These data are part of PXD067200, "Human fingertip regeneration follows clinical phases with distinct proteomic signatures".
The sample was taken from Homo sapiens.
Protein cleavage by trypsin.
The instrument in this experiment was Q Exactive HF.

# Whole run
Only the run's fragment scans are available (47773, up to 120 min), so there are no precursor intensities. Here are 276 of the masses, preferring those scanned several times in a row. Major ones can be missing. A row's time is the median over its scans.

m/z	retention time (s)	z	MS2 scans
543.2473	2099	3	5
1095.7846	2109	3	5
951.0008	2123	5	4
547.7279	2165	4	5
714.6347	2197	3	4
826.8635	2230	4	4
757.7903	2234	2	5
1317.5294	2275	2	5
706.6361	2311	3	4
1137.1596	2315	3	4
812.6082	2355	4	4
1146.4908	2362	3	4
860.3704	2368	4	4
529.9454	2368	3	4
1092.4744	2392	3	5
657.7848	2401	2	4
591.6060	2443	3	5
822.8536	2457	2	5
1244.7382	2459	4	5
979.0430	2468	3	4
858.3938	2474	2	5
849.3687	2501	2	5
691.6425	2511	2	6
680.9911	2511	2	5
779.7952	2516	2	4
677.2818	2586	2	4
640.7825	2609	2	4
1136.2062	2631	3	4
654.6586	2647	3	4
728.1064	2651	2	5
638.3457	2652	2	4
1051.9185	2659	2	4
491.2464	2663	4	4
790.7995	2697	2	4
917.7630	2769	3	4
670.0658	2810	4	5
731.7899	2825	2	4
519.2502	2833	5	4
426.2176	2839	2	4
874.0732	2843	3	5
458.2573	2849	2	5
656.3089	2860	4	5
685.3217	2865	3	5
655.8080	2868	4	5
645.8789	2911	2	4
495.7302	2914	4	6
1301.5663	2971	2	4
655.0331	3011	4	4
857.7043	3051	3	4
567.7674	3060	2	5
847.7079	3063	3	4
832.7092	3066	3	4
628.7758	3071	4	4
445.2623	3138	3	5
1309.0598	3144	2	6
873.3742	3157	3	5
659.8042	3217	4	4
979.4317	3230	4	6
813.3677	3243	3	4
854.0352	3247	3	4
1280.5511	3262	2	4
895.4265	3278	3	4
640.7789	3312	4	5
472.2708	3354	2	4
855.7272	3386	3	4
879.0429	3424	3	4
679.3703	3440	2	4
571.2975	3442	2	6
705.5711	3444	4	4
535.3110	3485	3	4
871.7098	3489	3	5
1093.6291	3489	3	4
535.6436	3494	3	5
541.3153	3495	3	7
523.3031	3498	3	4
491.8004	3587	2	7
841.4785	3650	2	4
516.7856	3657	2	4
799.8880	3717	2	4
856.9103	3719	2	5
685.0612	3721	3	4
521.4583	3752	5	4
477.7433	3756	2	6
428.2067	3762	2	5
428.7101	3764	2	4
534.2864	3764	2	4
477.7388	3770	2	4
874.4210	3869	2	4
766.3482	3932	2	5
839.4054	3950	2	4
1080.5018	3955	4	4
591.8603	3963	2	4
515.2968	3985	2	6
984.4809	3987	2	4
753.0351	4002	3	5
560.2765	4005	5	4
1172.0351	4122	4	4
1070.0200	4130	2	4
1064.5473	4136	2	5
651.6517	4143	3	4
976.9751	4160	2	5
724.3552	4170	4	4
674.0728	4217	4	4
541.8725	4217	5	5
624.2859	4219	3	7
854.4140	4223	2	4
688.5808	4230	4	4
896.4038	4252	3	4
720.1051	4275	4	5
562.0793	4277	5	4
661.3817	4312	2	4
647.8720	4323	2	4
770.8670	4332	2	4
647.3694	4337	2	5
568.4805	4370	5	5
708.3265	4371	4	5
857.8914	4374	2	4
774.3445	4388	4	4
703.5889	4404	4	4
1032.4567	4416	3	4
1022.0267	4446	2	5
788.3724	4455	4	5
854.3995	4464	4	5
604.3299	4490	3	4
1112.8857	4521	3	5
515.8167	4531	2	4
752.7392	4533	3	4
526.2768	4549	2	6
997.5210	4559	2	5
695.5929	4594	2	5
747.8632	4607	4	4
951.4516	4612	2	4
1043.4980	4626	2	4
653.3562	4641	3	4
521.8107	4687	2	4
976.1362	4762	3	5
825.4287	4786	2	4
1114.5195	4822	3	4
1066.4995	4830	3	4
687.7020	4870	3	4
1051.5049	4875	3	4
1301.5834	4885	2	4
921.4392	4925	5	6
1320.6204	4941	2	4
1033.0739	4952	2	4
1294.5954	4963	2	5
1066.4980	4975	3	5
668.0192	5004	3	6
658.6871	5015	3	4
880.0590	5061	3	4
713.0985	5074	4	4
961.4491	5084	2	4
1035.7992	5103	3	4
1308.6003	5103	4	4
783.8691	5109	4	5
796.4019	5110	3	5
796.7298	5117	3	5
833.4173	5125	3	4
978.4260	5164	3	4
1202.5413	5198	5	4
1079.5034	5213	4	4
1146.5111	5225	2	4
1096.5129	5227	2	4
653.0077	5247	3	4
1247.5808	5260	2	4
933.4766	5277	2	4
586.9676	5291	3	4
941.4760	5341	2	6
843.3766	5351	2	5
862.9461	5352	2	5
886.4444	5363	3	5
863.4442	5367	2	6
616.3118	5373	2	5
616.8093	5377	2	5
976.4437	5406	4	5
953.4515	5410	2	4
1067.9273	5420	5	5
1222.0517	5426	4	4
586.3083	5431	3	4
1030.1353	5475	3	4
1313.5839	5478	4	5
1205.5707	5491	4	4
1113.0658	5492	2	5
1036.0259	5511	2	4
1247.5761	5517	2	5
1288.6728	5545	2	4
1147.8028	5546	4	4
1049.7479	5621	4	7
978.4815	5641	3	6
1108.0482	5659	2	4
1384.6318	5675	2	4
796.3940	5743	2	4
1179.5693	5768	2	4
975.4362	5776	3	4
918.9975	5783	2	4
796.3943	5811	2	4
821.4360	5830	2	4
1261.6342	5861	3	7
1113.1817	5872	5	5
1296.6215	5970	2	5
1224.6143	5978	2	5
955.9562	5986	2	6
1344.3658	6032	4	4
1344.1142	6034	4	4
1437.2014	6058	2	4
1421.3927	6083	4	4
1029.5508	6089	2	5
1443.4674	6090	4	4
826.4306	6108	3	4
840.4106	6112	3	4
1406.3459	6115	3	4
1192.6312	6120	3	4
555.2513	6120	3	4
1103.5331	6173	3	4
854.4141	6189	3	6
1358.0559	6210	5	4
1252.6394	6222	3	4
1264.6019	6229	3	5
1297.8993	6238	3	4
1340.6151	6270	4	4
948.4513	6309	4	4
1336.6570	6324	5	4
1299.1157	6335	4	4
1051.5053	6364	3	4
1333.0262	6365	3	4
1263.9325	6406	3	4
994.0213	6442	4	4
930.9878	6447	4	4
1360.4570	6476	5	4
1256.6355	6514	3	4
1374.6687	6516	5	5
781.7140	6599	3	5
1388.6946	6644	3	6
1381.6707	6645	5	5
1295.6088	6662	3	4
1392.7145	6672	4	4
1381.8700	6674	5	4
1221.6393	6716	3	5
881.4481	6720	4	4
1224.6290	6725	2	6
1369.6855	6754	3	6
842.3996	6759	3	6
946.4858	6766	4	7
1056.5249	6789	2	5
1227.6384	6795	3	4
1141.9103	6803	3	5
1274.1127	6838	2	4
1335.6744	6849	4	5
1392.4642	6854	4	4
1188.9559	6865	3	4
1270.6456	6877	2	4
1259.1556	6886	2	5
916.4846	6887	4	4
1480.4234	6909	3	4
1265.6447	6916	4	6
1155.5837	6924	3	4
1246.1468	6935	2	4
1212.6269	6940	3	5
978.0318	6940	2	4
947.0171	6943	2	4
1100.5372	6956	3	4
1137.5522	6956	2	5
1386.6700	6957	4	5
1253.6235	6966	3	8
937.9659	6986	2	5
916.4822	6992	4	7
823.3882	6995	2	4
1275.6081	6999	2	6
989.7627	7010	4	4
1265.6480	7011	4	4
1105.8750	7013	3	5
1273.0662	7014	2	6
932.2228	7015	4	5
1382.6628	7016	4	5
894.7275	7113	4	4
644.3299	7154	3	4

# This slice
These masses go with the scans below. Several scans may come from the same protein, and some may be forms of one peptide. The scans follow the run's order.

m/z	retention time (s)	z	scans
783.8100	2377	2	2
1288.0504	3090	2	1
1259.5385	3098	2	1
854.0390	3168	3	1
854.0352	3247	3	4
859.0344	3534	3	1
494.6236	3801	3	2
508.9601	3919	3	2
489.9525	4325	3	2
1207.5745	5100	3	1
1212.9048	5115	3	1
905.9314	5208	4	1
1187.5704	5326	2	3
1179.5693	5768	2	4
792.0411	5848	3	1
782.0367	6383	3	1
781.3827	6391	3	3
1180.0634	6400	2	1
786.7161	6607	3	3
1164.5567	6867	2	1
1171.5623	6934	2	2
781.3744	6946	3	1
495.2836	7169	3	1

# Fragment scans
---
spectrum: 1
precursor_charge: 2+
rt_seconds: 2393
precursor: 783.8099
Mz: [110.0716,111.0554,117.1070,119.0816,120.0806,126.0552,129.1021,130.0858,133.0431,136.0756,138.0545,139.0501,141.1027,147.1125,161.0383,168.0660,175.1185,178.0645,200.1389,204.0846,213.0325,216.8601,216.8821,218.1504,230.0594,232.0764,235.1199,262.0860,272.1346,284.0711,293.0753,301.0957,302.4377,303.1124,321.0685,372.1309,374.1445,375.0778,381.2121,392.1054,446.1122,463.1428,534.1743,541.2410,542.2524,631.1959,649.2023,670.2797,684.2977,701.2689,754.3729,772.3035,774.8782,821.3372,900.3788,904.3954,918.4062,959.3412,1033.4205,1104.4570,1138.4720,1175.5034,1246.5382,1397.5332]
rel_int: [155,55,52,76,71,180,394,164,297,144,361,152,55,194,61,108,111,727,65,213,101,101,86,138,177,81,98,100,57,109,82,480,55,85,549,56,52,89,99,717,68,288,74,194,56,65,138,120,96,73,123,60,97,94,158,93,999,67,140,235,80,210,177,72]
Candidate: C(cam)C(cam)AAADPHE(me)C(cam)YAK
Confidence in the match: 85%
Also possible: something else (15%)
Protein: Albumin (ALB, P02768)
Fragment ions:
  147.1125 y1 +K
  218.1504 y2 +A
  381.2121 y3 +Y
  541.2410 y4 +C(cam)
  684.2977 y5 +E(me)
  918.4062 y7 +PH
  1033.4205 y8 +D
  1104.4570 y9 +A
  1175.5034 y10 +A
  1246.5382 y11 +A
  321.0685 b2 +C(cam)C(cam)
  392.1054 b3 +A
  463.1428 b4 +A
  534.1743 b5 +A
  649.2023 b6 +D
  129.1021 y1-H2O
  130.0858 y1-NH3
  200.1389 y2-H2O
  631.1959 b6-H2O
  133.0431 a1
  293.0753 a2
  303.1124 C(cam)AA internal
  374.1445 C(cam)AAA internal
  701.2689 PHE(me)C(cam)Y internal
  772.3035 PHE(me)C(cam)YA internal
  110.0716 H immonium
  136.0756 Y immonium

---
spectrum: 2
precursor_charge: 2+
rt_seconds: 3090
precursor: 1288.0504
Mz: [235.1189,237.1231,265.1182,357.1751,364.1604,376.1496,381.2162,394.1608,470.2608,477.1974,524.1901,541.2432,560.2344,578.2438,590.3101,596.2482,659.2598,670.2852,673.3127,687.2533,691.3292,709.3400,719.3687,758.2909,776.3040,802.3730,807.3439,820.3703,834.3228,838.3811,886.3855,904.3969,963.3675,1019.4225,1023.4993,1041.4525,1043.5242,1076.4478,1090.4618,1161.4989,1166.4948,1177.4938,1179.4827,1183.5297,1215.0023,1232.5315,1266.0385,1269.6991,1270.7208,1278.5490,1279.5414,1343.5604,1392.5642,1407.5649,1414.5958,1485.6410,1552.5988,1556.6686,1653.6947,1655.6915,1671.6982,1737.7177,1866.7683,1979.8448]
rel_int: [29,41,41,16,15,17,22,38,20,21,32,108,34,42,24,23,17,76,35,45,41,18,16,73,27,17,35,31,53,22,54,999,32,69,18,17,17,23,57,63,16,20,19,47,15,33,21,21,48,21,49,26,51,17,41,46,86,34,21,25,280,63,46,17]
Candidate: TYETTLEK(cam)C(cam)C(cam)AAADPHEC(cam)YAK
Confidence in the match: 90%
Also possible: n/a
Protein: Albumin (ALB, P02768)
Fragment ions:
  381.2162 y3 +YAK
  541.2432 y4 +C(cam)
  670.2852 y5 +E
  807.3439 y6 +H
  904.3969 y7 +P
  1019.4225 y8 +D
  1090.4618 y9 +A
  1161.4989 y10 +A
  1232.5315 y11 +A
  1392.5642 y12 +C(cam)
  1552.5988 y13 +C(cam)
  1737.7177 y14 +K(cam)
  1866.7683 y15 +E
  1979.8448 y16 +L
  265.1182 b2 +TY
  394.1608 b3 +E
  709.3400 b6 +TTL
  838.3811 b7 +E
  1023.4993 b8 +K(cam)
  1183.5297 b9 +C(cam)
  1343.5604 b10 +C(cam)
  1414.5958 b11 +A
  1485.6410 b12 +A
  1556.6686 b13 +A
  1671.6982 b14 +D
  1179.4827 b19++
  1215.0023 b20++ +A
  886.3855 y7-H2O
  376.1496 b3-H2O
  477.1974 b4-H2O
  578.2438 b5-H2O
  691.3292 b6-H2O
  820.3703 b7-H2O
  1166.4948 b9-NH3
  1653.6947 b14-H2O
  237.1231 a2
  1279.5414 precursor-NH3++
  235.1189 PH internal
  364.1604 PHE internal
  524.1901 PHEC(cam) internal
  687.2533 PHEC(cam)Y internal
  758.2909 PHEC(cam)YA internal

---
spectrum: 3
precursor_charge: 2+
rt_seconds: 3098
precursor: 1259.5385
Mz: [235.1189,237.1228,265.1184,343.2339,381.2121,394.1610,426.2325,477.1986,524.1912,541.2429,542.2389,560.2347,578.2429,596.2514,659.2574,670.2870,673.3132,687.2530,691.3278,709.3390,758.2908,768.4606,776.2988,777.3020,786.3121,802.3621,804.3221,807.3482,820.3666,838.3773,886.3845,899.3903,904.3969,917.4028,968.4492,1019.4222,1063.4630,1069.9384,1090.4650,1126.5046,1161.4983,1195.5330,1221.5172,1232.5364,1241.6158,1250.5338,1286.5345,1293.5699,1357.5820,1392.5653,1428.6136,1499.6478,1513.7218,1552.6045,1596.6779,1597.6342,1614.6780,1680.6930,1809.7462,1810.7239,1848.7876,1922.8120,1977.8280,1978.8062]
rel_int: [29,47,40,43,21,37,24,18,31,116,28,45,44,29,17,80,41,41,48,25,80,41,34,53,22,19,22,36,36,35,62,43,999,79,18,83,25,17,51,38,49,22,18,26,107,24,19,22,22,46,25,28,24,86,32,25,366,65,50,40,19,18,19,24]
Against scan 2, the neutral mass is about 57.02 Da lighter. Recurring here: that scan's y6, y7, y8, y9, y10, y11, y12 and y13. Moved by the same mass: scan 2's b9 to 1126.5046, b10 to 1286.5345, b11 to 1357.5820, b12 to 1428.6136, b13 to 1499.6478.
Candidate: TYETTLEKC(cam)C(cam)AAADPHEC(cam)YAK
Confidence in the match: 99%
Also possible: n/a
Protein: Albumin (ALB, P02768)
Fragment ions:
  381.2121 y3 +YAK
  541.2429 y4 +C(cam)
  670.2870 y5 +E
  807.3482 y6 +H
  904.3969 y7 +P
  1019.4222 y8 +D
  1090.4650 y9 +A
  1161.4983 y10 +A
  1232.5364 y11 +A
  1392.5653 y12 +C(cam)
  1552.6045 y13 +C(cam)
  1680.6930 y14 +K
  1809.7462 y15 +E
  1922.8120 y16 +L
  265.1184 b2 +TY
  394.1610 b3 +E
  596.2514 b5 +TT
  709.3390 b6 +L
  838.3773 b7 +E
  1126.5046 b9 +KC(cam)
  1286.5345 b10 +C(cam)
  1357.5820 b11 +A
  1428.6136 b12 +A
  1499.6478 b13 +A
  1614.6780 b14 +D
  1848.7876 b16 +PH
  1977.8280 b17 +E
  886.3845 y7-H2O
  477.1986 b4-H2O
  578.2429 b5-H2O
  691.3278 b6-H2O
  820.3666 b7-H2O
  1596.6779 b14-H2O
  237.1228 a2
  1250.5338 precursor-H2O++
  235.1189 PH internal
  524.1912 PHEC(cam) internal
  687.2530 PHEC(cam)Y internal
  758.2908 PHEC(cam)YA internal

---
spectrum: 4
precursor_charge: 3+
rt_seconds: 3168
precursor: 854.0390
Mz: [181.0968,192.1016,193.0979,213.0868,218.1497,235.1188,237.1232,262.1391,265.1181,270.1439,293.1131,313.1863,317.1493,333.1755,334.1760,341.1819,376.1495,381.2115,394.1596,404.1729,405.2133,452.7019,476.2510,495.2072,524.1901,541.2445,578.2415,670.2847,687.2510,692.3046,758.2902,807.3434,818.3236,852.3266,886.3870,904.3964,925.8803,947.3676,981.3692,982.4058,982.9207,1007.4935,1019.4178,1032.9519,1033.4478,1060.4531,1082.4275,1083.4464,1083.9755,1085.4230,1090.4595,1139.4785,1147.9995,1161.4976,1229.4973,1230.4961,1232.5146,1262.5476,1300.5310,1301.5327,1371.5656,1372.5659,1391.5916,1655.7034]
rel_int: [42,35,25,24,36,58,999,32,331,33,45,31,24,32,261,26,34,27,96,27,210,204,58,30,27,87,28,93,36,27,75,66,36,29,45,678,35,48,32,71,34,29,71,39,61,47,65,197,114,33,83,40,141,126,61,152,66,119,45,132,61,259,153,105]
Against scan 2, this peptide measures about 14.99 Da lighter. Shared peaks include scan 2's y3, y4, y5, y6, y7, y8, y9 and y10.
Candidate: TYETTLEK(me3)C(cam)C(cam)AAADPHEC(cam)YAK
Confidence in the match: 85%
Also possible: something else (15%)
Protein: Albumin (ALB, P02768)
Fragment ions:
  218.1497 y2 +AK
  381.2115 y3 +Y
  541.2445 y4 +C(cam)
  670.2847 y5 +E
  807.3434 y6 +H
  404.1729 y6++
  904.3964 y7 +P
  452.7019 y7++
  1019.4178 y8 +D
  1090.4595 y9 +A
  1161.4976 y10 +A
  1033.4478 y17++
  1083.9755 y18++ +T
  265.1181 b2 +TY
  394.1596 b3 +E
  495.2072 b4 +T
  886.3870 y7-H2O
  376.1495 b3-H2O
  578.2415 b5-H2O
  237.1232 a2
  213.0868 DP internal
  235.1188 PH internal
  293.1131 YE internal
  524.1901 PHEC(cam) internal
  687.2510 PHEC(cam)Y internal
  758.2902 PHEC(cam)YA internal

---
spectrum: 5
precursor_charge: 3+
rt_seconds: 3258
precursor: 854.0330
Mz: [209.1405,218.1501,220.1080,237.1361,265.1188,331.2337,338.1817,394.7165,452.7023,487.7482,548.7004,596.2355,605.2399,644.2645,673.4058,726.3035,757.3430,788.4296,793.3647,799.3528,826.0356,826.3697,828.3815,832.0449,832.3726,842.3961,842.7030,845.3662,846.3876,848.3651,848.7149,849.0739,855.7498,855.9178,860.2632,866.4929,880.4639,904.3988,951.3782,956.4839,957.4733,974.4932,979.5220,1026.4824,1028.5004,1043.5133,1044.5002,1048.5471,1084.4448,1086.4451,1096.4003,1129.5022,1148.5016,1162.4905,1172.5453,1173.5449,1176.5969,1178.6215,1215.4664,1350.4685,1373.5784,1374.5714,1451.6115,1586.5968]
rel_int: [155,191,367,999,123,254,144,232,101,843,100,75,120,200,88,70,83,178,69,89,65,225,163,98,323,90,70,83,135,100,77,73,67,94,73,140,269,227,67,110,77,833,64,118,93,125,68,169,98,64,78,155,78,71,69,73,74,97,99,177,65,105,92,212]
Candidate: TYETTLEK(ac)C(cam)C(cam)AAADPHEC(cam)YAK
Confidence in the match: 25%
Also possible: something else (75%)
Protein: Albumin (ALB, P02768), if the peptide is right
Fragment ions:
  218.1501 y2 +AK
  904.3988 y7
  452.7023 y7++
  265.1188 b2 +TY

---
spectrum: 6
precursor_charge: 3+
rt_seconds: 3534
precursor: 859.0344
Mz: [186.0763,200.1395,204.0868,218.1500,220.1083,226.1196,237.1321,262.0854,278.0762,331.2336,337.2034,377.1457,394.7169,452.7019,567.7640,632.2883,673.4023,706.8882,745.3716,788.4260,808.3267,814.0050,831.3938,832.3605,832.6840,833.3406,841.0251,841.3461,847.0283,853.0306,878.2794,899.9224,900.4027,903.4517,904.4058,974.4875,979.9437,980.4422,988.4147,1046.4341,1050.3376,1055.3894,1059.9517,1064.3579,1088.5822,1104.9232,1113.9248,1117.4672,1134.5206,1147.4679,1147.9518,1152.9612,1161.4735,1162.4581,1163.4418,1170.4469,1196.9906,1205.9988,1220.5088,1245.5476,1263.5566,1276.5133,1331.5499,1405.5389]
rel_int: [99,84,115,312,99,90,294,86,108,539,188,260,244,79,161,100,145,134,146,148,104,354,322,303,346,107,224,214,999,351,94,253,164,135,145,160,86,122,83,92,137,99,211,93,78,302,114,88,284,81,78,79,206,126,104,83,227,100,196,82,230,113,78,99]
Candidate: TYETTLEKC(cam)C(cam)AAAD(cam)PHEC(cam)YAK
Confidence in the match: 20%
Also possible: TYETTLEK(cam)C(cam)C(cam)AAADPHEC(cam)YAK (10%); something else (70%)
Same sequence; the site is what is uncertain.
Protein: Albumin (ALB, P02768), if the peptide is right
Fragment ions (top candidate):
  218.1500 y2 +AK
  904.4058 y7
  452.7019 y7++
  1147.4679 y9 +AD(cam)
  200.1395 y2-H2O
  1205.9988 b20-H2O++
  853.0306 precursor-H2O+++

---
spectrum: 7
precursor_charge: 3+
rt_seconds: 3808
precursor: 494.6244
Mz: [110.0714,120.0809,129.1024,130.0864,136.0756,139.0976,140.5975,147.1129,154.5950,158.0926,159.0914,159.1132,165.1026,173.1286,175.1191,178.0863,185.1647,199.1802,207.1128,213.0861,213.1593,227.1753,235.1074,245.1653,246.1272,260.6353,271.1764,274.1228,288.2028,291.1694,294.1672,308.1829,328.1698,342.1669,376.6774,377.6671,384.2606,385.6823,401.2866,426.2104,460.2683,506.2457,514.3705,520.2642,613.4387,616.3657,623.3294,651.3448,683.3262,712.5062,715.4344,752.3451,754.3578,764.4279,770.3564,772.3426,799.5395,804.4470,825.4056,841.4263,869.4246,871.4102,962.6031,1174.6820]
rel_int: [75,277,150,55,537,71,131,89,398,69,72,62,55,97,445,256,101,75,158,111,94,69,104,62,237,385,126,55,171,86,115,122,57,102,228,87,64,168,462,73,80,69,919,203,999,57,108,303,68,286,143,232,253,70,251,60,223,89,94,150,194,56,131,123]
Candidate: R(me)HPDYSVVLLLR
Confidence in the match: 85%
Also possible: something else (15%)
Protein: Albumin (ALB, P02768)
Fragment ions:
  175.1191 y1 +R
  288.2028 y2 +L
  401.2866 y3 +L
  514.3705 y4 +L
  613.4387 y5 +V
  712.5062 y6 +V
  799.5395 y7 +S
  962.6031 y8 +Y
  1174.6820 y10 +PD
  308.1829 b2 +R(me)H
  154.5950 b2++
  520.2642 b4 +PD
  260.6353 b4++
  683.3262 b5 +Y
  342.1669 b5++
  770.3564 b6 +S
  385.6823 b6++
  869.4246 b7 +V
  158.0926 y1-NH3
  271.1764 y2-NH3
  384.2606 y3-NH3
  752.3451 b6-H2O
  376.6774 b6-H2O++
  426.2104 b7-H2O++
  841.4263 a7
  185.1647 VL-CO internal
  199.1802 LL-CO internal
  213.0861 PD internal
  213.1593 VL internal
  227.1753 LL internal
  110.0714 H immonium
  136.0756 Y immonium

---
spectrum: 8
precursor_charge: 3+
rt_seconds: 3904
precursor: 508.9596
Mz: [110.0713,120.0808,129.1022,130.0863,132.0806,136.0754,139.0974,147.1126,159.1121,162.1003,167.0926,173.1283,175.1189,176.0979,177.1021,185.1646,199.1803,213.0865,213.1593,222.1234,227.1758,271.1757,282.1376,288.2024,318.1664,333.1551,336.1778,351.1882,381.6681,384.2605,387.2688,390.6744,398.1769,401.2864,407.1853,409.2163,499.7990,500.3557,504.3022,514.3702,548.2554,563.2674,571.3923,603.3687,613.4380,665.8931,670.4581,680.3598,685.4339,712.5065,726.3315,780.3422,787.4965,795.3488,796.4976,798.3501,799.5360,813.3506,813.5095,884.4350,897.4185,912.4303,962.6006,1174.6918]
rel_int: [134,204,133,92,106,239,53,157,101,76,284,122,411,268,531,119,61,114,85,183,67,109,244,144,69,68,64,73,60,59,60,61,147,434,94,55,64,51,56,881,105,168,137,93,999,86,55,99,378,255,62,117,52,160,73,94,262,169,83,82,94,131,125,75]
Candidate: (cam)-RHPDYSVVLLLR
Confidence in the match: 45%
Also possible: RH(cam)PDYSVVLLLR (30%); something else (25%)
Same sequence; the site is what is uncertain.
Protein: Albumin (ALB, P02768), if the peptide is right
Fragment ions (top candidate):
  175.1189 y1 +R
  288.2024 y2 +L
  401.2864 y3 +L
  514.3702 y4 +L
  613.4380 y5 +V
  712.5065 y6 +V
  799.5360 y7 +S
  962.6006 y8 +Y
  351.1882 b2 +(cam)-RH
  176.0979 b2++
  563.2674 b4 +PD
  282.1376 b4++
  726.3315 b5 +Y
  407.1853 b6++ +S
  912.4303 b7 +V
  271.1757 y2-NH3
  384.2605 y3-NH3
  167.0926 b2-H2O++
  795.3488 b6-H2O
  398.1769 b6-H2O++
  884.4350 a7
  185.1646 VL-CO internal
  199.1803 LL-CO internal
  213.0865 PD internal
  213.1593 VL internal
  227.1758 LL internal
  110.0713 H immonium
  136.0754 Y immonium

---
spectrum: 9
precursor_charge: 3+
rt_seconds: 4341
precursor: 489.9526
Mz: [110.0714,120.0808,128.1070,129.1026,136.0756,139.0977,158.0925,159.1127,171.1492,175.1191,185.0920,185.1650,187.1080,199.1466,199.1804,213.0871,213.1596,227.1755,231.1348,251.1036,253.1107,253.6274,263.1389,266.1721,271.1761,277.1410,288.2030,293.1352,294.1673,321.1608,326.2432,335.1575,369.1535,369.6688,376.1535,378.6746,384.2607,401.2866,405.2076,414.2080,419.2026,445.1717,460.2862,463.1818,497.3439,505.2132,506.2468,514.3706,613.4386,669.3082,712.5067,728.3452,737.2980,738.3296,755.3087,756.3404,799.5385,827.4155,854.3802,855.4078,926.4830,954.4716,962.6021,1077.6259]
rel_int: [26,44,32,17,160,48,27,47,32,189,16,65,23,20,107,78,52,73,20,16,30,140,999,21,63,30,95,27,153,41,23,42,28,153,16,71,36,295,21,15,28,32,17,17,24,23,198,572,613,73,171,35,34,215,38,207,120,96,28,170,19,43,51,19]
Relative to scan 7, this peptide measures about 14.02 Da lighter. The peaks in common include scan 7's y1, y2, y3, y4, y5, y6, y7 and y8. Shifted by that mass, divided by the ion's charge: that scan's b2 to 294.1673, b4 to 506.2468, b4++ to 253.6274, b5 to 669.3082, b5++ to 335.1575.
Candidate: RHPDYSVVLLLR
Confidence in the match: 99%
Also possible: n/a
Protein: Albumin (ALB, P02768)
Fragment ions:
  175.1191 y1 +R
  288.2030 y2 +L
  401.2866 y3 +L
  514.3706 y4 +L
  613.4386 y5 +V
  712.5067 y6 +V
  799.5385 y7 +S
  962.6021 y8 +Y
  1077.6259 y9 +D
  294.1673 b2 +RH
  506.2468 b4 +PD
  253.6274 b4++
  669.3082 b5 +Y
  335.1575 b5++
  756.3404 b6 +S
  378.6746 b6++
  855.4078 b7 +V
  954.4716 b8 +V
  158.0925 y1-NH3
  271.1761 y2-NH3
  384.2607 y3-NH3
  497.3439 y4-NH3
  277.1410 b2-NH3
  187.1080 b3-H2O++
  738.3296 b6-H2O
  369.6688 b6-H2O++
  419.2026 b7-H2O++
  266.1721 a2
  728.3452 a6
  827.4155 a7
  926.4830 a8
  185.0920 PD-CO internal
  185.1650 VL-CO internal
  199.1804 LL-CO internal
  213.0871 PD internal
  213.1596 VL internal
  227.1755 LL internal
  251.1036 YS internal
  326.2432 VLL internal
  463.1818 PDYS internal
  110.0714 H immonium
  136.0756 Y immonium

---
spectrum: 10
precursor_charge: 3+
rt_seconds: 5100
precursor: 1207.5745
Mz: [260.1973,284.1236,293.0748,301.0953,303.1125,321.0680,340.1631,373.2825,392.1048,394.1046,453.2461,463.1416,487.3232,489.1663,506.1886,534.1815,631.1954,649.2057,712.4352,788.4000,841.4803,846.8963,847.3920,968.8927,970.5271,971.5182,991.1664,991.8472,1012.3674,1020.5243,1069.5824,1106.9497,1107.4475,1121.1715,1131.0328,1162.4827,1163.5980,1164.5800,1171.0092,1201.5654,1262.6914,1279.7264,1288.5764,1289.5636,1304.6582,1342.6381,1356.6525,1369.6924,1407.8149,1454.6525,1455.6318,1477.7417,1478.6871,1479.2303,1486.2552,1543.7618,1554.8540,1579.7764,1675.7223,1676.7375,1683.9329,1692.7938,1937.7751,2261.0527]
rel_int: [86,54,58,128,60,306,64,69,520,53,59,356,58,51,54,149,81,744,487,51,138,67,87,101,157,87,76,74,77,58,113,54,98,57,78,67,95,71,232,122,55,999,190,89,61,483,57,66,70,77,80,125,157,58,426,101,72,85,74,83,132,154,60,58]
Against scan 1, the neutral mass is about 2054.10 Da heavier. The peaks in common include that scan's b2, b3, b4, b5 and b6.
Candidate: C(cam)C(cam)AAADPHEC(cam)YAK(me3)VFDEFKPLVEEPQNLIK
Confidence in the match: 80%
Also possible: something else (20%)
Protein: Albumin (ALB, P02768), if the peptide is right
Fragment ions:
  260.1973 y2 +IK
  373.2825 y3 +L
  487.3232 y4 +N
  712.4352 y6 +PQ
  841.4803 y7 +E
  970.5271 y8 +E
  1069.5824 y9 +V
  1279.7264 y11 +PL
  1407.8149 y12 +K
  1683.9329 y14 +EF
  1369.6924 y22++
  1579.7764 y26++
  321.0680 b2 +C(cam)C(cam)
  392.1048 b3 +A
  463.1416 b4 +A
  534.1815 b5 +A
  649.2057 b6 +D
  1012.3674 b9 +PHE
  1675.7223 b14
  1937.7751 b16 +FD
  1107.4475 b18++ +EF
  1262.6914 y11-NH3
  1477.7417 y24-H2O++
  631.1954 b6-H2O
  1162.4827 b19-H2O++
  293.0748 a2
  1201.5654 precursor-H2O+++
  284.1236 ADP internal
  303.1125 C(cam)AA internal
  340.1631 PQN internal
  453.2461 PQNL internal
  1676.7375 b14 isotope

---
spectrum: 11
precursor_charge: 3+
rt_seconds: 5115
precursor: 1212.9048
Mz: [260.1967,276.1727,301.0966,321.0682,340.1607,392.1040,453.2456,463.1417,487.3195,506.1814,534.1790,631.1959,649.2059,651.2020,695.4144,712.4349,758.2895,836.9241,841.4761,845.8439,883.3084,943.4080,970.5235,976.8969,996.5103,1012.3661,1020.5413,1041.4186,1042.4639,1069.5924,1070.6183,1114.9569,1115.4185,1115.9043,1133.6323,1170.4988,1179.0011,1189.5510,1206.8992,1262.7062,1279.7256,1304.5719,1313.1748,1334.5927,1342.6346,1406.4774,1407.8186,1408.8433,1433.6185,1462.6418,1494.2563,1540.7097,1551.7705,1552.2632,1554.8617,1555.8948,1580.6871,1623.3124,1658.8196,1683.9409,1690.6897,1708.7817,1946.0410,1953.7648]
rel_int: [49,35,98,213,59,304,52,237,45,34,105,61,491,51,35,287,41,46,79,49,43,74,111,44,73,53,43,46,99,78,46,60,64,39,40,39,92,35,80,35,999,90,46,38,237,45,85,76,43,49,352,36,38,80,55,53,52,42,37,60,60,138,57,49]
Against scan 1, the neutral mass is about 2070.09 Da heavier. Recurring here: scan 1's b2, b3, b4, b5 and b6.
Candidate: C(cam)C(cam)AAADPHEC(cam)YAK(cm)VFDEFKPLVEEPQNLIK
Confidence in the match: 70%
Also possible: something else (30%)
Protein: Albumin (ALB, P02768), if the peptide is right
Fragment ions:
  260.1967 y2 +IK
  487.3195 y4 +NL
  712.4349 y6 +PQ
  841.4761 y7 +E
  970.5235 y8 +E
  1069.5924 y9 +V
  1279.7256 y11 +PL
  1407.8186 y12 +K
  1554.8617 y13 +F
  1683.9409 y14 +E
  1946.0410 y16 +FD
  1313.1748 y21++
  1552.2632 y25++
  1623.3124 y27++ +AA
  1658.8196 y28++ +A
  321.0682 b2 +C(cam)C(cam)
  392.1040 b3 +A
  463.1417 b4 +A
  534.1790 b5 +A
  649.2059 b6 +D
  883.3084 b8 +PH
  1012.3661 b9 +E
  1406.4774 b12 +C(cam)YA
  1953.7648 b16
  1115.4185 b18++ +EF
  695.4144 y6-NH3
  1262.7062 y11-NH3
  631.1959 b6-H2O
  1170.4988 b19-H2O++
  506.1814 a5
  1206.8992 precursor-H2O+++
  276.1727 FK internal
  340.1607 PQN internal
  453.2456 PQNL internal
  758.2895 PHEC(cam)YA internal

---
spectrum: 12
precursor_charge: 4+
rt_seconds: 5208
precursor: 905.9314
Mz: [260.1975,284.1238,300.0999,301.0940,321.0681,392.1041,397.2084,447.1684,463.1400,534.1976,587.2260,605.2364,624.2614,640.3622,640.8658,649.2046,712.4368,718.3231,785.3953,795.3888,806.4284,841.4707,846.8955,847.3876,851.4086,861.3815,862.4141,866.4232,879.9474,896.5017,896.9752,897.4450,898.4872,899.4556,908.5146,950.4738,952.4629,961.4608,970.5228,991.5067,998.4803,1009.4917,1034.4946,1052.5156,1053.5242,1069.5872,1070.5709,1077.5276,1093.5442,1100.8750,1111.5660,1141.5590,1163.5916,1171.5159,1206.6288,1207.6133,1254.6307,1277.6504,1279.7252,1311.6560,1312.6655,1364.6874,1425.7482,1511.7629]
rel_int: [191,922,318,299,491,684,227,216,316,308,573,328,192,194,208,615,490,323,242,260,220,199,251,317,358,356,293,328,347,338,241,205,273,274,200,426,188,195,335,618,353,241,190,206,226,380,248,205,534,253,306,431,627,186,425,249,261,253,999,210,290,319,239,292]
Candidate: C(cam)C(cam)AAADPHEC(cam)YAKVFDEFK(ac)PLVEEPQNLIK
Confidence in the match: 20%
Also possible: C(cam)C(cam)AAADPHEC(cam)YAK(ac)VFDEFKPLVEEPQNLIK (15%); something else (65%)
Same sequence; the site is what is uncertain.
Protein: Albumin (ALB, P02768), if the peptide is right
Fragment ions (top candidate):
  260.1975 y2 +IK
  712.4368 y6
  841.4707 y7 +E
  970.5228 y8 +E
  1069.5872 y9 +V
  1279.7252 y11 +PL
  640.3622 y11++
  991.5067 y24+++
  1053.5242 y26+++ +AD
  1100.8750 y28+++ +AA
  321.0681 b2 +C(cam)C(cam)
  392.1041 b3 +A
  463.1400 b4 +A
  649.2046 b6 +AD
  284.1238 ADP internal
  640.8658 y11++ isotope

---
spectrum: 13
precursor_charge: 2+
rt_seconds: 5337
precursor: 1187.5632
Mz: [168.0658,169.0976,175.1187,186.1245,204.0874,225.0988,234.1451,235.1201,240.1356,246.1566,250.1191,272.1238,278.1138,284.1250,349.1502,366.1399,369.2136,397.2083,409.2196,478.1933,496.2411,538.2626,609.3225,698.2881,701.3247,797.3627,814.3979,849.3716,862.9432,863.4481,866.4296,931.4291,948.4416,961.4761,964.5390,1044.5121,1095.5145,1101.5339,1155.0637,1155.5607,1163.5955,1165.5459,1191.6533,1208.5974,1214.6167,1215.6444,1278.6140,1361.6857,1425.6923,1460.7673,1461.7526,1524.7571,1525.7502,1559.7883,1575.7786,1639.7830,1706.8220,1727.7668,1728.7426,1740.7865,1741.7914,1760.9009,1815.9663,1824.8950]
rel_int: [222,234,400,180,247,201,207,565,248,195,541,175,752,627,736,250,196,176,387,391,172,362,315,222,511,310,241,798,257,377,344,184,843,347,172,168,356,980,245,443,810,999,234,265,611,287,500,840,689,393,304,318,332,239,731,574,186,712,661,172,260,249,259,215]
Candidate: NYAEAK(cm)DVFLGM(ox)FLYEYAR
Confidence in the match: 75%
Also possible: something else (25%)
Protein: Albumin (ALB, P02768), if the peptide is right
Fragment ions:
  175.1187 y1 +R
  246.1566 y2 +A
  409.2196 y3 +Y
  538.2626 y4 +E
  701.3247 y5 +Y
  961.4761 y7 +FL
  1165.5459 y9 +GM(ox)
  1278.6140 y10 +L
  1425.6923 y11 +F
  1524.7571 y12 +V
  1639.7830 y13 +D
  278.1138 b2 +NY
  349.1502 b3 +A
  478.1933 b4 +E
  1044.5121 y8-CH4SO
  1101.5339 y9-CH4SO
  1214.6167 y10-CH4SO
  1361.6857 y11-CH4SO
  1460.7673 y12-CH4SO
  1575.7786 y13-CH4SO
  250.1191 a2
  1155.5607 precursor-CH4SO++
  272.1238 AEA internal
  1525.7502 y12 isotope

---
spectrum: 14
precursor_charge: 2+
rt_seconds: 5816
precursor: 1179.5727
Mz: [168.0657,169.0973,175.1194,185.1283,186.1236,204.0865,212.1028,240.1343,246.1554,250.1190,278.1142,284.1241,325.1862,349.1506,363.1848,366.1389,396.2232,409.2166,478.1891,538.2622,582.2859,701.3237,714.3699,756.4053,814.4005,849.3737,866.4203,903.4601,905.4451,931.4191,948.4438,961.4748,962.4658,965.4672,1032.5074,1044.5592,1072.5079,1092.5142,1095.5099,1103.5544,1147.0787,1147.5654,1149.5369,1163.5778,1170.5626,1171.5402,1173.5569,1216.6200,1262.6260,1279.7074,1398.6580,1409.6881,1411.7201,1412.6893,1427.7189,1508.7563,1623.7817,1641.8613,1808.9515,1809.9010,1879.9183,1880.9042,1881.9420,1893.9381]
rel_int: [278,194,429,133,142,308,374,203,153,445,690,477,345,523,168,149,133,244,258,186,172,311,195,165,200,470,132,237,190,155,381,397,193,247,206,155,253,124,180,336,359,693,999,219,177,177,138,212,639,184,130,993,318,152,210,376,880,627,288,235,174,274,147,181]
Candidate: NYAEAK(me3)DVFLGM(ox)FLYEYAR
Confidence in the match: 80%
Also possible: something else (20%)
Protein: Albumin (ALB, P02768), if the peptide is right
Fragment ions:
  175.1194 y1 +R
  246.1554 y2 +A
  409.2166 y3 +Y
  538.2622 y4 +E
  701.3237 y5 +Y
  814.4005 y6 +L
  961.4748 y7 +F
  1809.9010 y14
  278.1142 b2 +NY
  349.1506 b3 +A
  478.1891 b4 +E
  1092.5142 b18++
  1032.5074 y17-NH3++
  250.1190 a2
  1170.5626 precursor-H2O++

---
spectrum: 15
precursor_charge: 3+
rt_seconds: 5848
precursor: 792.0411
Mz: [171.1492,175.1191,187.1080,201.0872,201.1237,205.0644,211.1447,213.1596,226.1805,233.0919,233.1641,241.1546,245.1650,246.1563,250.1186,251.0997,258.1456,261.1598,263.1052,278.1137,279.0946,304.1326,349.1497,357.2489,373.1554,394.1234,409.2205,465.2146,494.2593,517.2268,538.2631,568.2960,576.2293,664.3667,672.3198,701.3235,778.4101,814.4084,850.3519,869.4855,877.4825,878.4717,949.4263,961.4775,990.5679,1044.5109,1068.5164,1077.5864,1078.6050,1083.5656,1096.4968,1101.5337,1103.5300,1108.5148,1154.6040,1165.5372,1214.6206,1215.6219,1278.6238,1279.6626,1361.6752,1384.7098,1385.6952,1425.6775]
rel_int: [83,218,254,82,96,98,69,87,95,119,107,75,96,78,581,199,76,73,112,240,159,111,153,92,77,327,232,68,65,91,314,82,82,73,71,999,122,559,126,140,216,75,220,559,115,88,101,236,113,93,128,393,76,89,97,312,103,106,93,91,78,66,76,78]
Candidate: NYAEAK(cm)DVFLGM(ox)FLYEYAR
Confidence in the match: 70%
Also possible: something else (30%)
Protein: Albumin (ALB, P02768), if the peptide is right
Fragment ions:
  175.1191 y1 +R
  246.1563 y2 +A
  409.2205 y3 +Y
  538.2631 y4 +E
  701.3235 y5 +Y
  814.4084 y6 +L
  961.4775 y7 +F
  1108.5148 y8 +M(ox)
  1165.5372 y9 +G
  1278.6238 y10 +L
  1425.6775 y11 +F
  278.1137 b2 +NY
  349.1497 b3 +A
  850.3519 b7
  949.4263 b8 +V
  1096.4968 b9 +F
  1044.5109 y8-CH4SO
  1101.5337 y9-CH4SO
  1214.6206 y10-CH4SO
  250.1186 a2
  201.0872 AE internal
  205.0644 GM(ox) internal
  233.1641 FL-CO internal
  258.1456 AK(cm) internal
  261.1598 FL internal
  465.2146 FLGM(ox) internal
  1215.6219 y10-CH4SO isotope

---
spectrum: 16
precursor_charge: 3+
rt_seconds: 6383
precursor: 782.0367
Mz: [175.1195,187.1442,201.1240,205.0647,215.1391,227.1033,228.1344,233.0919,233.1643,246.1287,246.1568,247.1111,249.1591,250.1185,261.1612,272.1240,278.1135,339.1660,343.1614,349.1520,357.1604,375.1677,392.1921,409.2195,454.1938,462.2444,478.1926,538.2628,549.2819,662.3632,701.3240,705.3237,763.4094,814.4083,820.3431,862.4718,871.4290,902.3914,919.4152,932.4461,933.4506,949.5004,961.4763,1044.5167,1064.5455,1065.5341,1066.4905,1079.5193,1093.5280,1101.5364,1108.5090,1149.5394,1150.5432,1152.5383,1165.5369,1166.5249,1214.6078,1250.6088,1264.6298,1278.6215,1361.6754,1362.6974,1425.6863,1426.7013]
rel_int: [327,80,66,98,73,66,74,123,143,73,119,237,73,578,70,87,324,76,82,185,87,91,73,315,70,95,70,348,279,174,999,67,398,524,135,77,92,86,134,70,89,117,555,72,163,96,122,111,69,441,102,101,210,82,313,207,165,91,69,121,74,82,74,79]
Candidate: NYAEAK(fo)DVFLGM(ox)FLYEYAR
Confidence in the match: 90%
Also possible: n/a
Protein: Albumin (ALB, P02768)
Fragment ions:
  175.1195 y1 +R
  246.1568 y2 +A
  409.2195 y3 +Y
  538.2628 y4 +E
  701.3240 y5 +Y
  814.4083 y6 +L
  961.4763 y7 +F
  1108.5090 y8 +M(ox)
  1165.5369 y9 +G
  1278.6215 y10 +L
  1425.6863 y11 +F
  278.1135 b2 +NY
  349.1520 b3 +A
  478.1926 b4 +E
  705.3237 b6 +AK(fo)
  820.3431 b7 +D
  919.4152 b8 +V
  1066.4905 b9 +F
  392.1921 y3-NH3
  1044.5167 y8-CH4SO
  1101.5364 y9-CH4SO
  902.3914 b8-NH3
  250.1185 a2
  205.0647 GM(ox) internal
  228.1344 AK(fo) internal
  233.1643 FL-CO internal
  261.1612 FL internal
  272.1240 K(fo)D internal
  343.1614 AK(fo)D internal
  1426.7013 y11 isotope

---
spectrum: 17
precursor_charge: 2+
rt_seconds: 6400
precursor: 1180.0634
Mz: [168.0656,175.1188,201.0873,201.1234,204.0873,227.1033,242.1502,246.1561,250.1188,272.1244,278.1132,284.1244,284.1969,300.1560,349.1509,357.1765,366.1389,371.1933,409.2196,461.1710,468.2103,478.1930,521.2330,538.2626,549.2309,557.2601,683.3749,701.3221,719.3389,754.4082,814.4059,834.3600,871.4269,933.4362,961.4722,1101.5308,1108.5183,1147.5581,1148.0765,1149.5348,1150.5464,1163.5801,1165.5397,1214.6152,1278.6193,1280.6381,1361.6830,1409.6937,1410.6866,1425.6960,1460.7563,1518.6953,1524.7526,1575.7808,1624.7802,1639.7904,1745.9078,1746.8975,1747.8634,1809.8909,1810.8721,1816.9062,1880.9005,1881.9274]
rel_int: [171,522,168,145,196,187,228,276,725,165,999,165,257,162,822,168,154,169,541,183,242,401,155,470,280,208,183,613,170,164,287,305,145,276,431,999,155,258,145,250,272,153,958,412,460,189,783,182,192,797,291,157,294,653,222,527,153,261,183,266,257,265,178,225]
Against scan 16, this peptide measures about 15.02 Da heavier. The peaks in common include scan 16's y4, y5, y6, y7, y8, y9, y10 and y11.
Candidate: NYAEAK(carb)DVFLGM(ox)FLYEYAR
Confidence in the match: 90%
Also possible: n/a
Protein: Albumin (ALB, P02768)
Fragment ions:
  175.1188 y1 +R
  246.1561 y2 +A
  409.2196 y3 +Y
  538.2626 y4 +E
  701.3221 y5 +Y
  814.4059 y6 +L
  961.4722 y7 +F
  1108.5183 y8 +M(ox)
  1165.5397 y9 +G
  1278.6193 y10 +L
  1425.6960 y11 +F
  1524.7526 y12 +V
  1639.7904 y13 +D
  1810.8721 y14 +K(carb)
  1881.9274 y15 +A
  278.1132 b2 +NY
  349.1509 b3 +A
  478.1930 b4 +E
  549.2309 b5 +A
  521.2330 y4-NH3
  1101.5308 y9-CH4SO
  1214.6152 y10-CH4SO
  1361.6830 y11-CH4SO
  1460.7563 y12-CH4SO
  1575.7808 y13-CH4SO
  461.1710 b4-NH3
  250.1188 a2
  201.0873 AE internal
  272.1244 AEA internal

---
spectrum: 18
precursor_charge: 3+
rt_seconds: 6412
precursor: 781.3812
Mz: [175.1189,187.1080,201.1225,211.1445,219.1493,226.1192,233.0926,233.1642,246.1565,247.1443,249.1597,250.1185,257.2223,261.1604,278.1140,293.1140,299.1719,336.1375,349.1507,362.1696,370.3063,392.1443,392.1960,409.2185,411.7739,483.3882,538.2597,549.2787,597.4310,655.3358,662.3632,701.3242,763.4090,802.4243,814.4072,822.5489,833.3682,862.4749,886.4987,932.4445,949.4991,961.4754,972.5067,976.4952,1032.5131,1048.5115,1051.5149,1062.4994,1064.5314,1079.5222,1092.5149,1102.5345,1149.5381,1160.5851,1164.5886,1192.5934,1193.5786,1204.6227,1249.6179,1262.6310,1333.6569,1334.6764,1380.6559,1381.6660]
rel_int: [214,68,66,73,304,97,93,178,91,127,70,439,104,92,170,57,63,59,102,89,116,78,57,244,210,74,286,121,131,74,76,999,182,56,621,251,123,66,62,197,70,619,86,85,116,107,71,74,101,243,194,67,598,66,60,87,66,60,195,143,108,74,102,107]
Candidate: unidentified

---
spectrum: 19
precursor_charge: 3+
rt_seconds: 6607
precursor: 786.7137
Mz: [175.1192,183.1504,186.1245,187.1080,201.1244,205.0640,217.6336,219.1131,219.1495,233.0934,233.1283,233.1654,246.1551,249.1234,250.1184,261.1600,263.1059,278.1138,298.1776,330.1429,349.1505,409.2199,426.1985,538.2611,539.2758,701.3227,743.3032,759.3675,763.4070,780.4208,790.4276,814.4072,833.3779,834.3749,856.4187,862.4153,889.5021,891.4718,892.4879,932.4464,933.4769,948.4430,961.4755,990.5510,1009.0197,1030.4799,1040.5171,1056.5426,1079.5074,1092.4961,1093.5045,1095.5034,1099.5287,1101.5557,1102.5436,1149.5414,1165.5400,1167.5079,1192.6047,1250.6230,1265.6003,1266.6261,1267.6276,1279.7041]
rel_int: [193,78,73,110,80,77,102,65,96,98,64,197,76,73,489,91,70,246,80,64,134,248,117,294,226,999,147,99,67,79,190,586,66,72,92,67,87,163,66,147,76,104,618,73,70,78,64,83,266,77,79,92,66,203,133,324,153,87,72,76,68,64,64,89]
Compared with scan 17, this peptide measures about 0.99 Da lighter. Recurring here: scan 17's y1, y2, y3, y4, y5, y6, y7 and y9.
Candidate: NYAEAK(ac)DVFLGM(ox)FLYEYAR
Confidence in the match: 90%
Also possible: n/a
Protein: Albumin (ALB, P02768)
Fragment ions:
  175.1192 y1 +R
  246.1551 y2 +A
  409.2199 y3 +Y
  538.2611 y4 +E
  701.3227 y5 +Y
  814.4072 y6 +L
  961.4755 y7 +F
  1165.5400 y9 +GM(ox)
  278.1138 b2 +NY
  349.1505 b3 +A
  834.3749 b7
  1250.6230 b11
  1092.4961 b18++
  932.4464 y15-NH3++
  250.1184 a2
  205.0640 GM(ox) internal
  233.1654 FL-CO internal
  261.1600 FL internal

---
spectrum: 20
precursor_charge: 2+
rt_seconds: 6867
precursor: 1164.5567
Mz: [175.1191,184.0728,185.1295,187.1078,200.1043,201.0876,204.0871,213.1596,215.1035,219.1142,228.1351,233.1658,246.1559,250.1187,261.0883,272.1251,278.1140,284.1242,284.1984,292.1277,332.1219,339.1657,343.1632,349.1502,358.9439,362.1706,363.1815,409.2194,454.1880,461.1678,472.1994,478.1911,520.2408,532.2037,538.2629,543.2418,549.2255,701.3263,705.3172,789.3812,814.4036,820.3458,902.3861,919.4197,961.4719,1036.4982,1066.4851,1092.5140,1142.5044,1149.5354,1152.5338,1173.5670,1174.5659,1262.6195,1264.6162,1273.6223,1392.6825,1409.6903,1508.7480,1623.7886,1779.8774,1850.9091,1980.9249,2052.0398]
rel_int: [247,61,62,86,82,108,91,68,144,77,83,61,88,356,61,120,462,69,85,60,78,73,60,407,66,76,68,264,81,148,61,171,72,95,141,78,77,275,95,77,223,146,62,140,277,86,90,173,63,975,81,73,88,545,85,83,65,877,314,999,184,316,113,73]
Against scan 16, this peptide measures about 15.99 Da lighter. Shared peaks include scan 16's b9, y1, y2, y3, y4, y5, y6 and y7. Shifted by that mass: scan 16's y8 to 1092.5140, y9 to 1149.5354, y10 to 1262.6195, y11 to 1409.6903.
Candidate: NYAEAK(fo)DVFLGMFLYEYAR
Confidence in the match: 90%
Also possible: n/a
Protein: Albumin (ALB, P02768)
Fragment ions:
  175.1191 y1 +R
  246.1559 y2 +A
  409.2194 y3 +Y
  538.2629 y4 +E
  701.3263 y5 +Y
  814.4036 y6 +L
  961.4719 y7 +F
  1092.5140 y8 +M
  1149.5354 y9 +G
  1262.6195 y10 +L
  1409.6903 y11 +F
  1508.7480 y12 +V
  1623.7886 y13 +D
  1779.8774 y14 +K(fo)
  1850.9091 y15 +A
  278.1140 b2 +NY
  349.1502 b3 +A
  478.1911 b4 +E
  549.2255 b5 +A
  705.3172 b6 +K(fo)
  820.3458 b7 +D
  919.4197 b8 +V
  1066.4851 b9 +F
  1392.6825 y11-NH3
  261.0883 b2-NH3
  332.1219 b3-NH3
  461.1678 b4-NH3
  532.2037 b5-NH3
  902.3861 b8-NH3
  250.1187 a2
  187.1078 DV-CO internal
  201.0876 AE internal
  215.1035 DV internal
  228.1351 AK(fo) internal
  272.1251 K(fo)D internal
  343.1632 AK(fo)D internal
  362.1706 DVF internal
  472.1994 EAK(fo)D internal

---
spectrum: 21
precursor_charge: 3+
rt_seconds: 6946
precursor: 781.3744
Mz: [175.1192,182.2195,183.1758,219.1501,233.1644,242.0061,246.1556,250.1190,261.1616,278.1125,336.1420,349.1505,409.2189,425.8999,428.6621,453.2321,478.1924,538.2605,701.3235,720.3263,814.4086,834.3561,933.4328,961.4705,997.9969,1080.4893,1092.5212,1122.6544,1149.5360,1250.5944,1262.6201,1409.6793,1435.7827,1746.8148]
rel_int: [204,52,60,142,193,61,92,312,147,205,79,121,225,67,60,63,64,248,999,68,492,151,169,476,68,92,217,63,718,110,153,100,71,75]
Relative to scan 19, the neutral mass is about 16.02 Da lighter. Shared peaks include scan 19's b7, y1, y2, y3, y4, y5, y6 and y7. Moved by the same mass: that scan's y9 to 1149.5360.
Candidate: NYAEAK(ac)DVFLGMFLYEYAR
Confidence in the match: 90%
Also possible: n/a
Protein: Albumin (ALB, P02768)
Fragment ions:
  175.1192 y1 +R
  246.1556 y2 +A
  409.2189 y3 +Y
  538.2605 y4 +E
  701.3235 y5 +Y
  814.4086 y6 +L
  961.4705 y7 +F
  1092.5212 y8 +M
  1149.5360 y9 +G
  1262.6201 y10 +L
  1409.6793 y11 +F
  278.1125 b2 +NY
  349.1505 b3 +A
  478.1924 b4 +E
  834.3561 b7 +AK(ac)D
  933.4328 b8 +V
  1080.4893 b9 +F
  1250.5944 b11 +LG
  250.1190 a2
  233.1644 FL-CO internal
  261.1616 FL internal

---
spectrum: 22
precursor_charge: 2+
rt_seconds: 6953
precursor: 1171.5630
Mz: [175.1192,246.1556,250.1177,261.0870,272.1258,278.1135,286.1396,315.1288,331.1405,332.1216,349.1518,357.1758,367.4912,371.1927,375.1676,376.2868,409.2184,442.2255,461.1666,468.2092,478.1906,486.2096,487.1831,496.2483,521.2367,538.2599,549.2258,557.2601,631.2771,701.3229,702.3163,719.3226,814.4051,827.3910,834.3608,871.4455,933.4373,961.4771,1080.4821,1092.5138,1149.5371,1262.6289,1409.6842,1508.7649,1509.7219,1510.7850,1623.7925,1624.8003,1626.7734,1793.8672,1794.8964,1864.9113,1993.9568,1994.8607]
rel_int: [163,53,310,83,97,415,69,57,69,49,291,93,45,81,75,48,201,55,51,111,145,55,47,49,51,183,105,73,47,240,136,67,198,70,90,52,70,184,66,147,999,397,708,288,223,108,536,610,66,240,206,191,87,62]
The same neutral mass as scan 21, at another charge and at about the same time. The peaks in common include that scan's y4, y5, y6, y7, y8, y9, y10 and y11.
Candidate: NYAEAK(ac)DVFLGMFLYEYAR
Confidence in the match: 90%
Also possible: n/a
Protein: Albumin (ALB, P02768)
Fragment ions:
  175.1192 y1 +R
  246.1556 y2 +A
  409.2184 y3 +Y
  538.2599 y4 +E
  701.3229 y5 +Y
  814.4051 y6 +L
  961.4771 y7 +F
  1092.5138 y8 +M
  1149.5371 y9 +G
  1262.6289 y10 +L
  1409.6842 y11 +F
  1508.7649 y12 +V
  1623.7925 y13 +D
  1793.8672 y14 +K(ac)
  1864.9113 y15 +A
  1993.9568 y16 +E
  278.1135 b2 +NY
  349.1518 b3 +A
  478.1906 b4 +E
  549.2258 b5 +A
  719.3226 b6 +K(ac)
  834.3608 b7 +D
  933.4373 b8 +V
  1080.4821 b9 +F
  521.2367 y4-NH3
  261.0870 b2-NH3
  331.1405 b3-H2O
  332.1216 b3-NH3
  461.1666 b4-NH3
  702.3163 b6-NH3
  1624.8003 b14-NH3
  250.1177 a2
  272.1258 AEA internal
  286.1396 K(ac)D internal
  357.1758 AK(ac)D internal
  371.1927 EAK(ac) internal
  442.2255 AEAK(ac) internal

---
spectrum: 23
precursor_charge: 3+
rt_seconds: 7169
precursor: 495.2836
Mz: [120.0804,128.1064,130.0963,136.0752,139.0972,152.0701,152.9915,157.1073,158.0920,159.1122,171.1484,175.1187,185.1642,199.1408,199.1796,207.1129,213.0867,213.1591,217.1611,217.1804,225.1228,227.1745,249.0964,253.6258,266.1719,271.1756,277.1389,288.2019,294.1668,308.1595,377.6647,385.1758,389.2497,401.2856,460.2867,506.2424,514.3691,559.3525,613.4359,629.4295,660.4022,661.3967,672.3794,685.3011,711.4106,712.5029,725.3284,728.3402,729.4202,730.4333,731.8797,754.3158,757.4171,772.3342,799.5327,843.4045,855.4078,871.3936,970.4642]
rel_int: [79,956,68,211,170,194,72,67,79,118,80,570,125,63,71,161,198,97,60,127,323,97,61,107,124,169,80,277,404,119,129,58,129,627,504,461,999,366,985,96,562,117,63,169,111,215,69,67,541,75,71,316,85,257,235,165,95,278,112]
Candidate: no peptide assigned

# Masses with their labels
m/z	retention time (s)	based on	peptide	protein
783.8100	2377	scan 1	C(cam)C(cam)AAADPHE(me)C(cam)YAK	ALB
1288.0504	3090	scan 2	TYETTLEK(cam)C(cam)C(cam)AAADPHEC(cam)YAK	ALB
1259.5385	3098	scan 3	TYETTLEKC(cam)C(cam)AAADPHEC(cam)YAK	ALB
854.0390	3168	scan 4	TYETTLEK(me3)C(cam)C(cam)AAADPHEC(cam)YAK	ALB
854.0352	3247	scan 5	TYETTLEK(ac)C(cam)C(cam)AAADPHEC(cam)YAK (only a guess)	ALB, if the peptide is right
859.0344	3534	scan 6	TYETTLEKC(cam)C(cam)AAAD(cam)PHEC(cam)YAK (only a guess)	ALB, if the peptide is right
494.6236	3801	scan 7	R(me)HPDYSVVLLLR	ALB
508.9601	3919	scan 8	(cam)-RHPDYSVVLLLR (only a guess)	ALB, if the peptide is right
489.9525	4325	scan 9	RHPDYSVVLLLR	ALB
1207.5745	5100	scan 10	C(cam)C(cam)AAADPHEC(cam)YAK(me3)VFDEFKPLVEEPQNLIK (uncertain)	ALB, if the peptide is right
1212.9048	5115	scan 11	C(cam)C(cam)AAADPHEC(cam)YAK(cm)VFDEFKPLVEEPQNLIK (uncertain)	ALB, if the peptide is right
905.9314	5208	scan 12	C(cam)C(cam)AAADPHEC(cam)YAKVFDEFK(ac)PLVEEPQNLIK (only a guess)	ALB, if the peptide is right
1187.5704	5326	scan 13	NYAEAK(cm)DVFLGM(ox)FLYEYAR (uncertain)	ALB, if the peptide is right
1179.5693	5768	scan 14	NYAEAK(me3)DVFLGM(ox)FLYEYAR (uncertain)	ALB, if the peptide is right
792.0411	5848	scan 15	NYAEAK(cm)DVFLGM(ox)FLYEYAR (uncertain)	ALB, if the peptide is right
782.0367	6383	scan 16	NYAEAK(fo)DVFLGM(ox)FLYEYAR	ALB
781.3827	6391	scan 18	no label	-
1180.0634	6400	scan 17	NYAEAK(carb)DVFLGM(ox)FLYEYAR	ALB
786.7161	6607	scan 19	NYAEAK(ac)DVFLGM(ox)FLYEYAR	ALB
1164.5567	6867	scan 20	NYAEAK(fo)DVFLGMFLYEYAR	ALB
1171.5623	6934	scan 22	NYAEAK(ac)DVFLGMFLYEYAR	ALB
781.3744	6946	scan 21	NYAEAK(ac)DVFLGMFLYEYAR	ALB
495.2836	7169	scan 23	no label	-

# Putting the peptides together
- Scans 1, 2, 3, 4, 7, 9, 16, 17, 19, 20, 21 and 22: 4 peptides of Albumin (ALB, P02768). These scans cover residues 342-372 and 376-396 of its 609 residues. Scans 5, 6, 8, 10, 11, 12, 13, 14 and 15 may belong here too.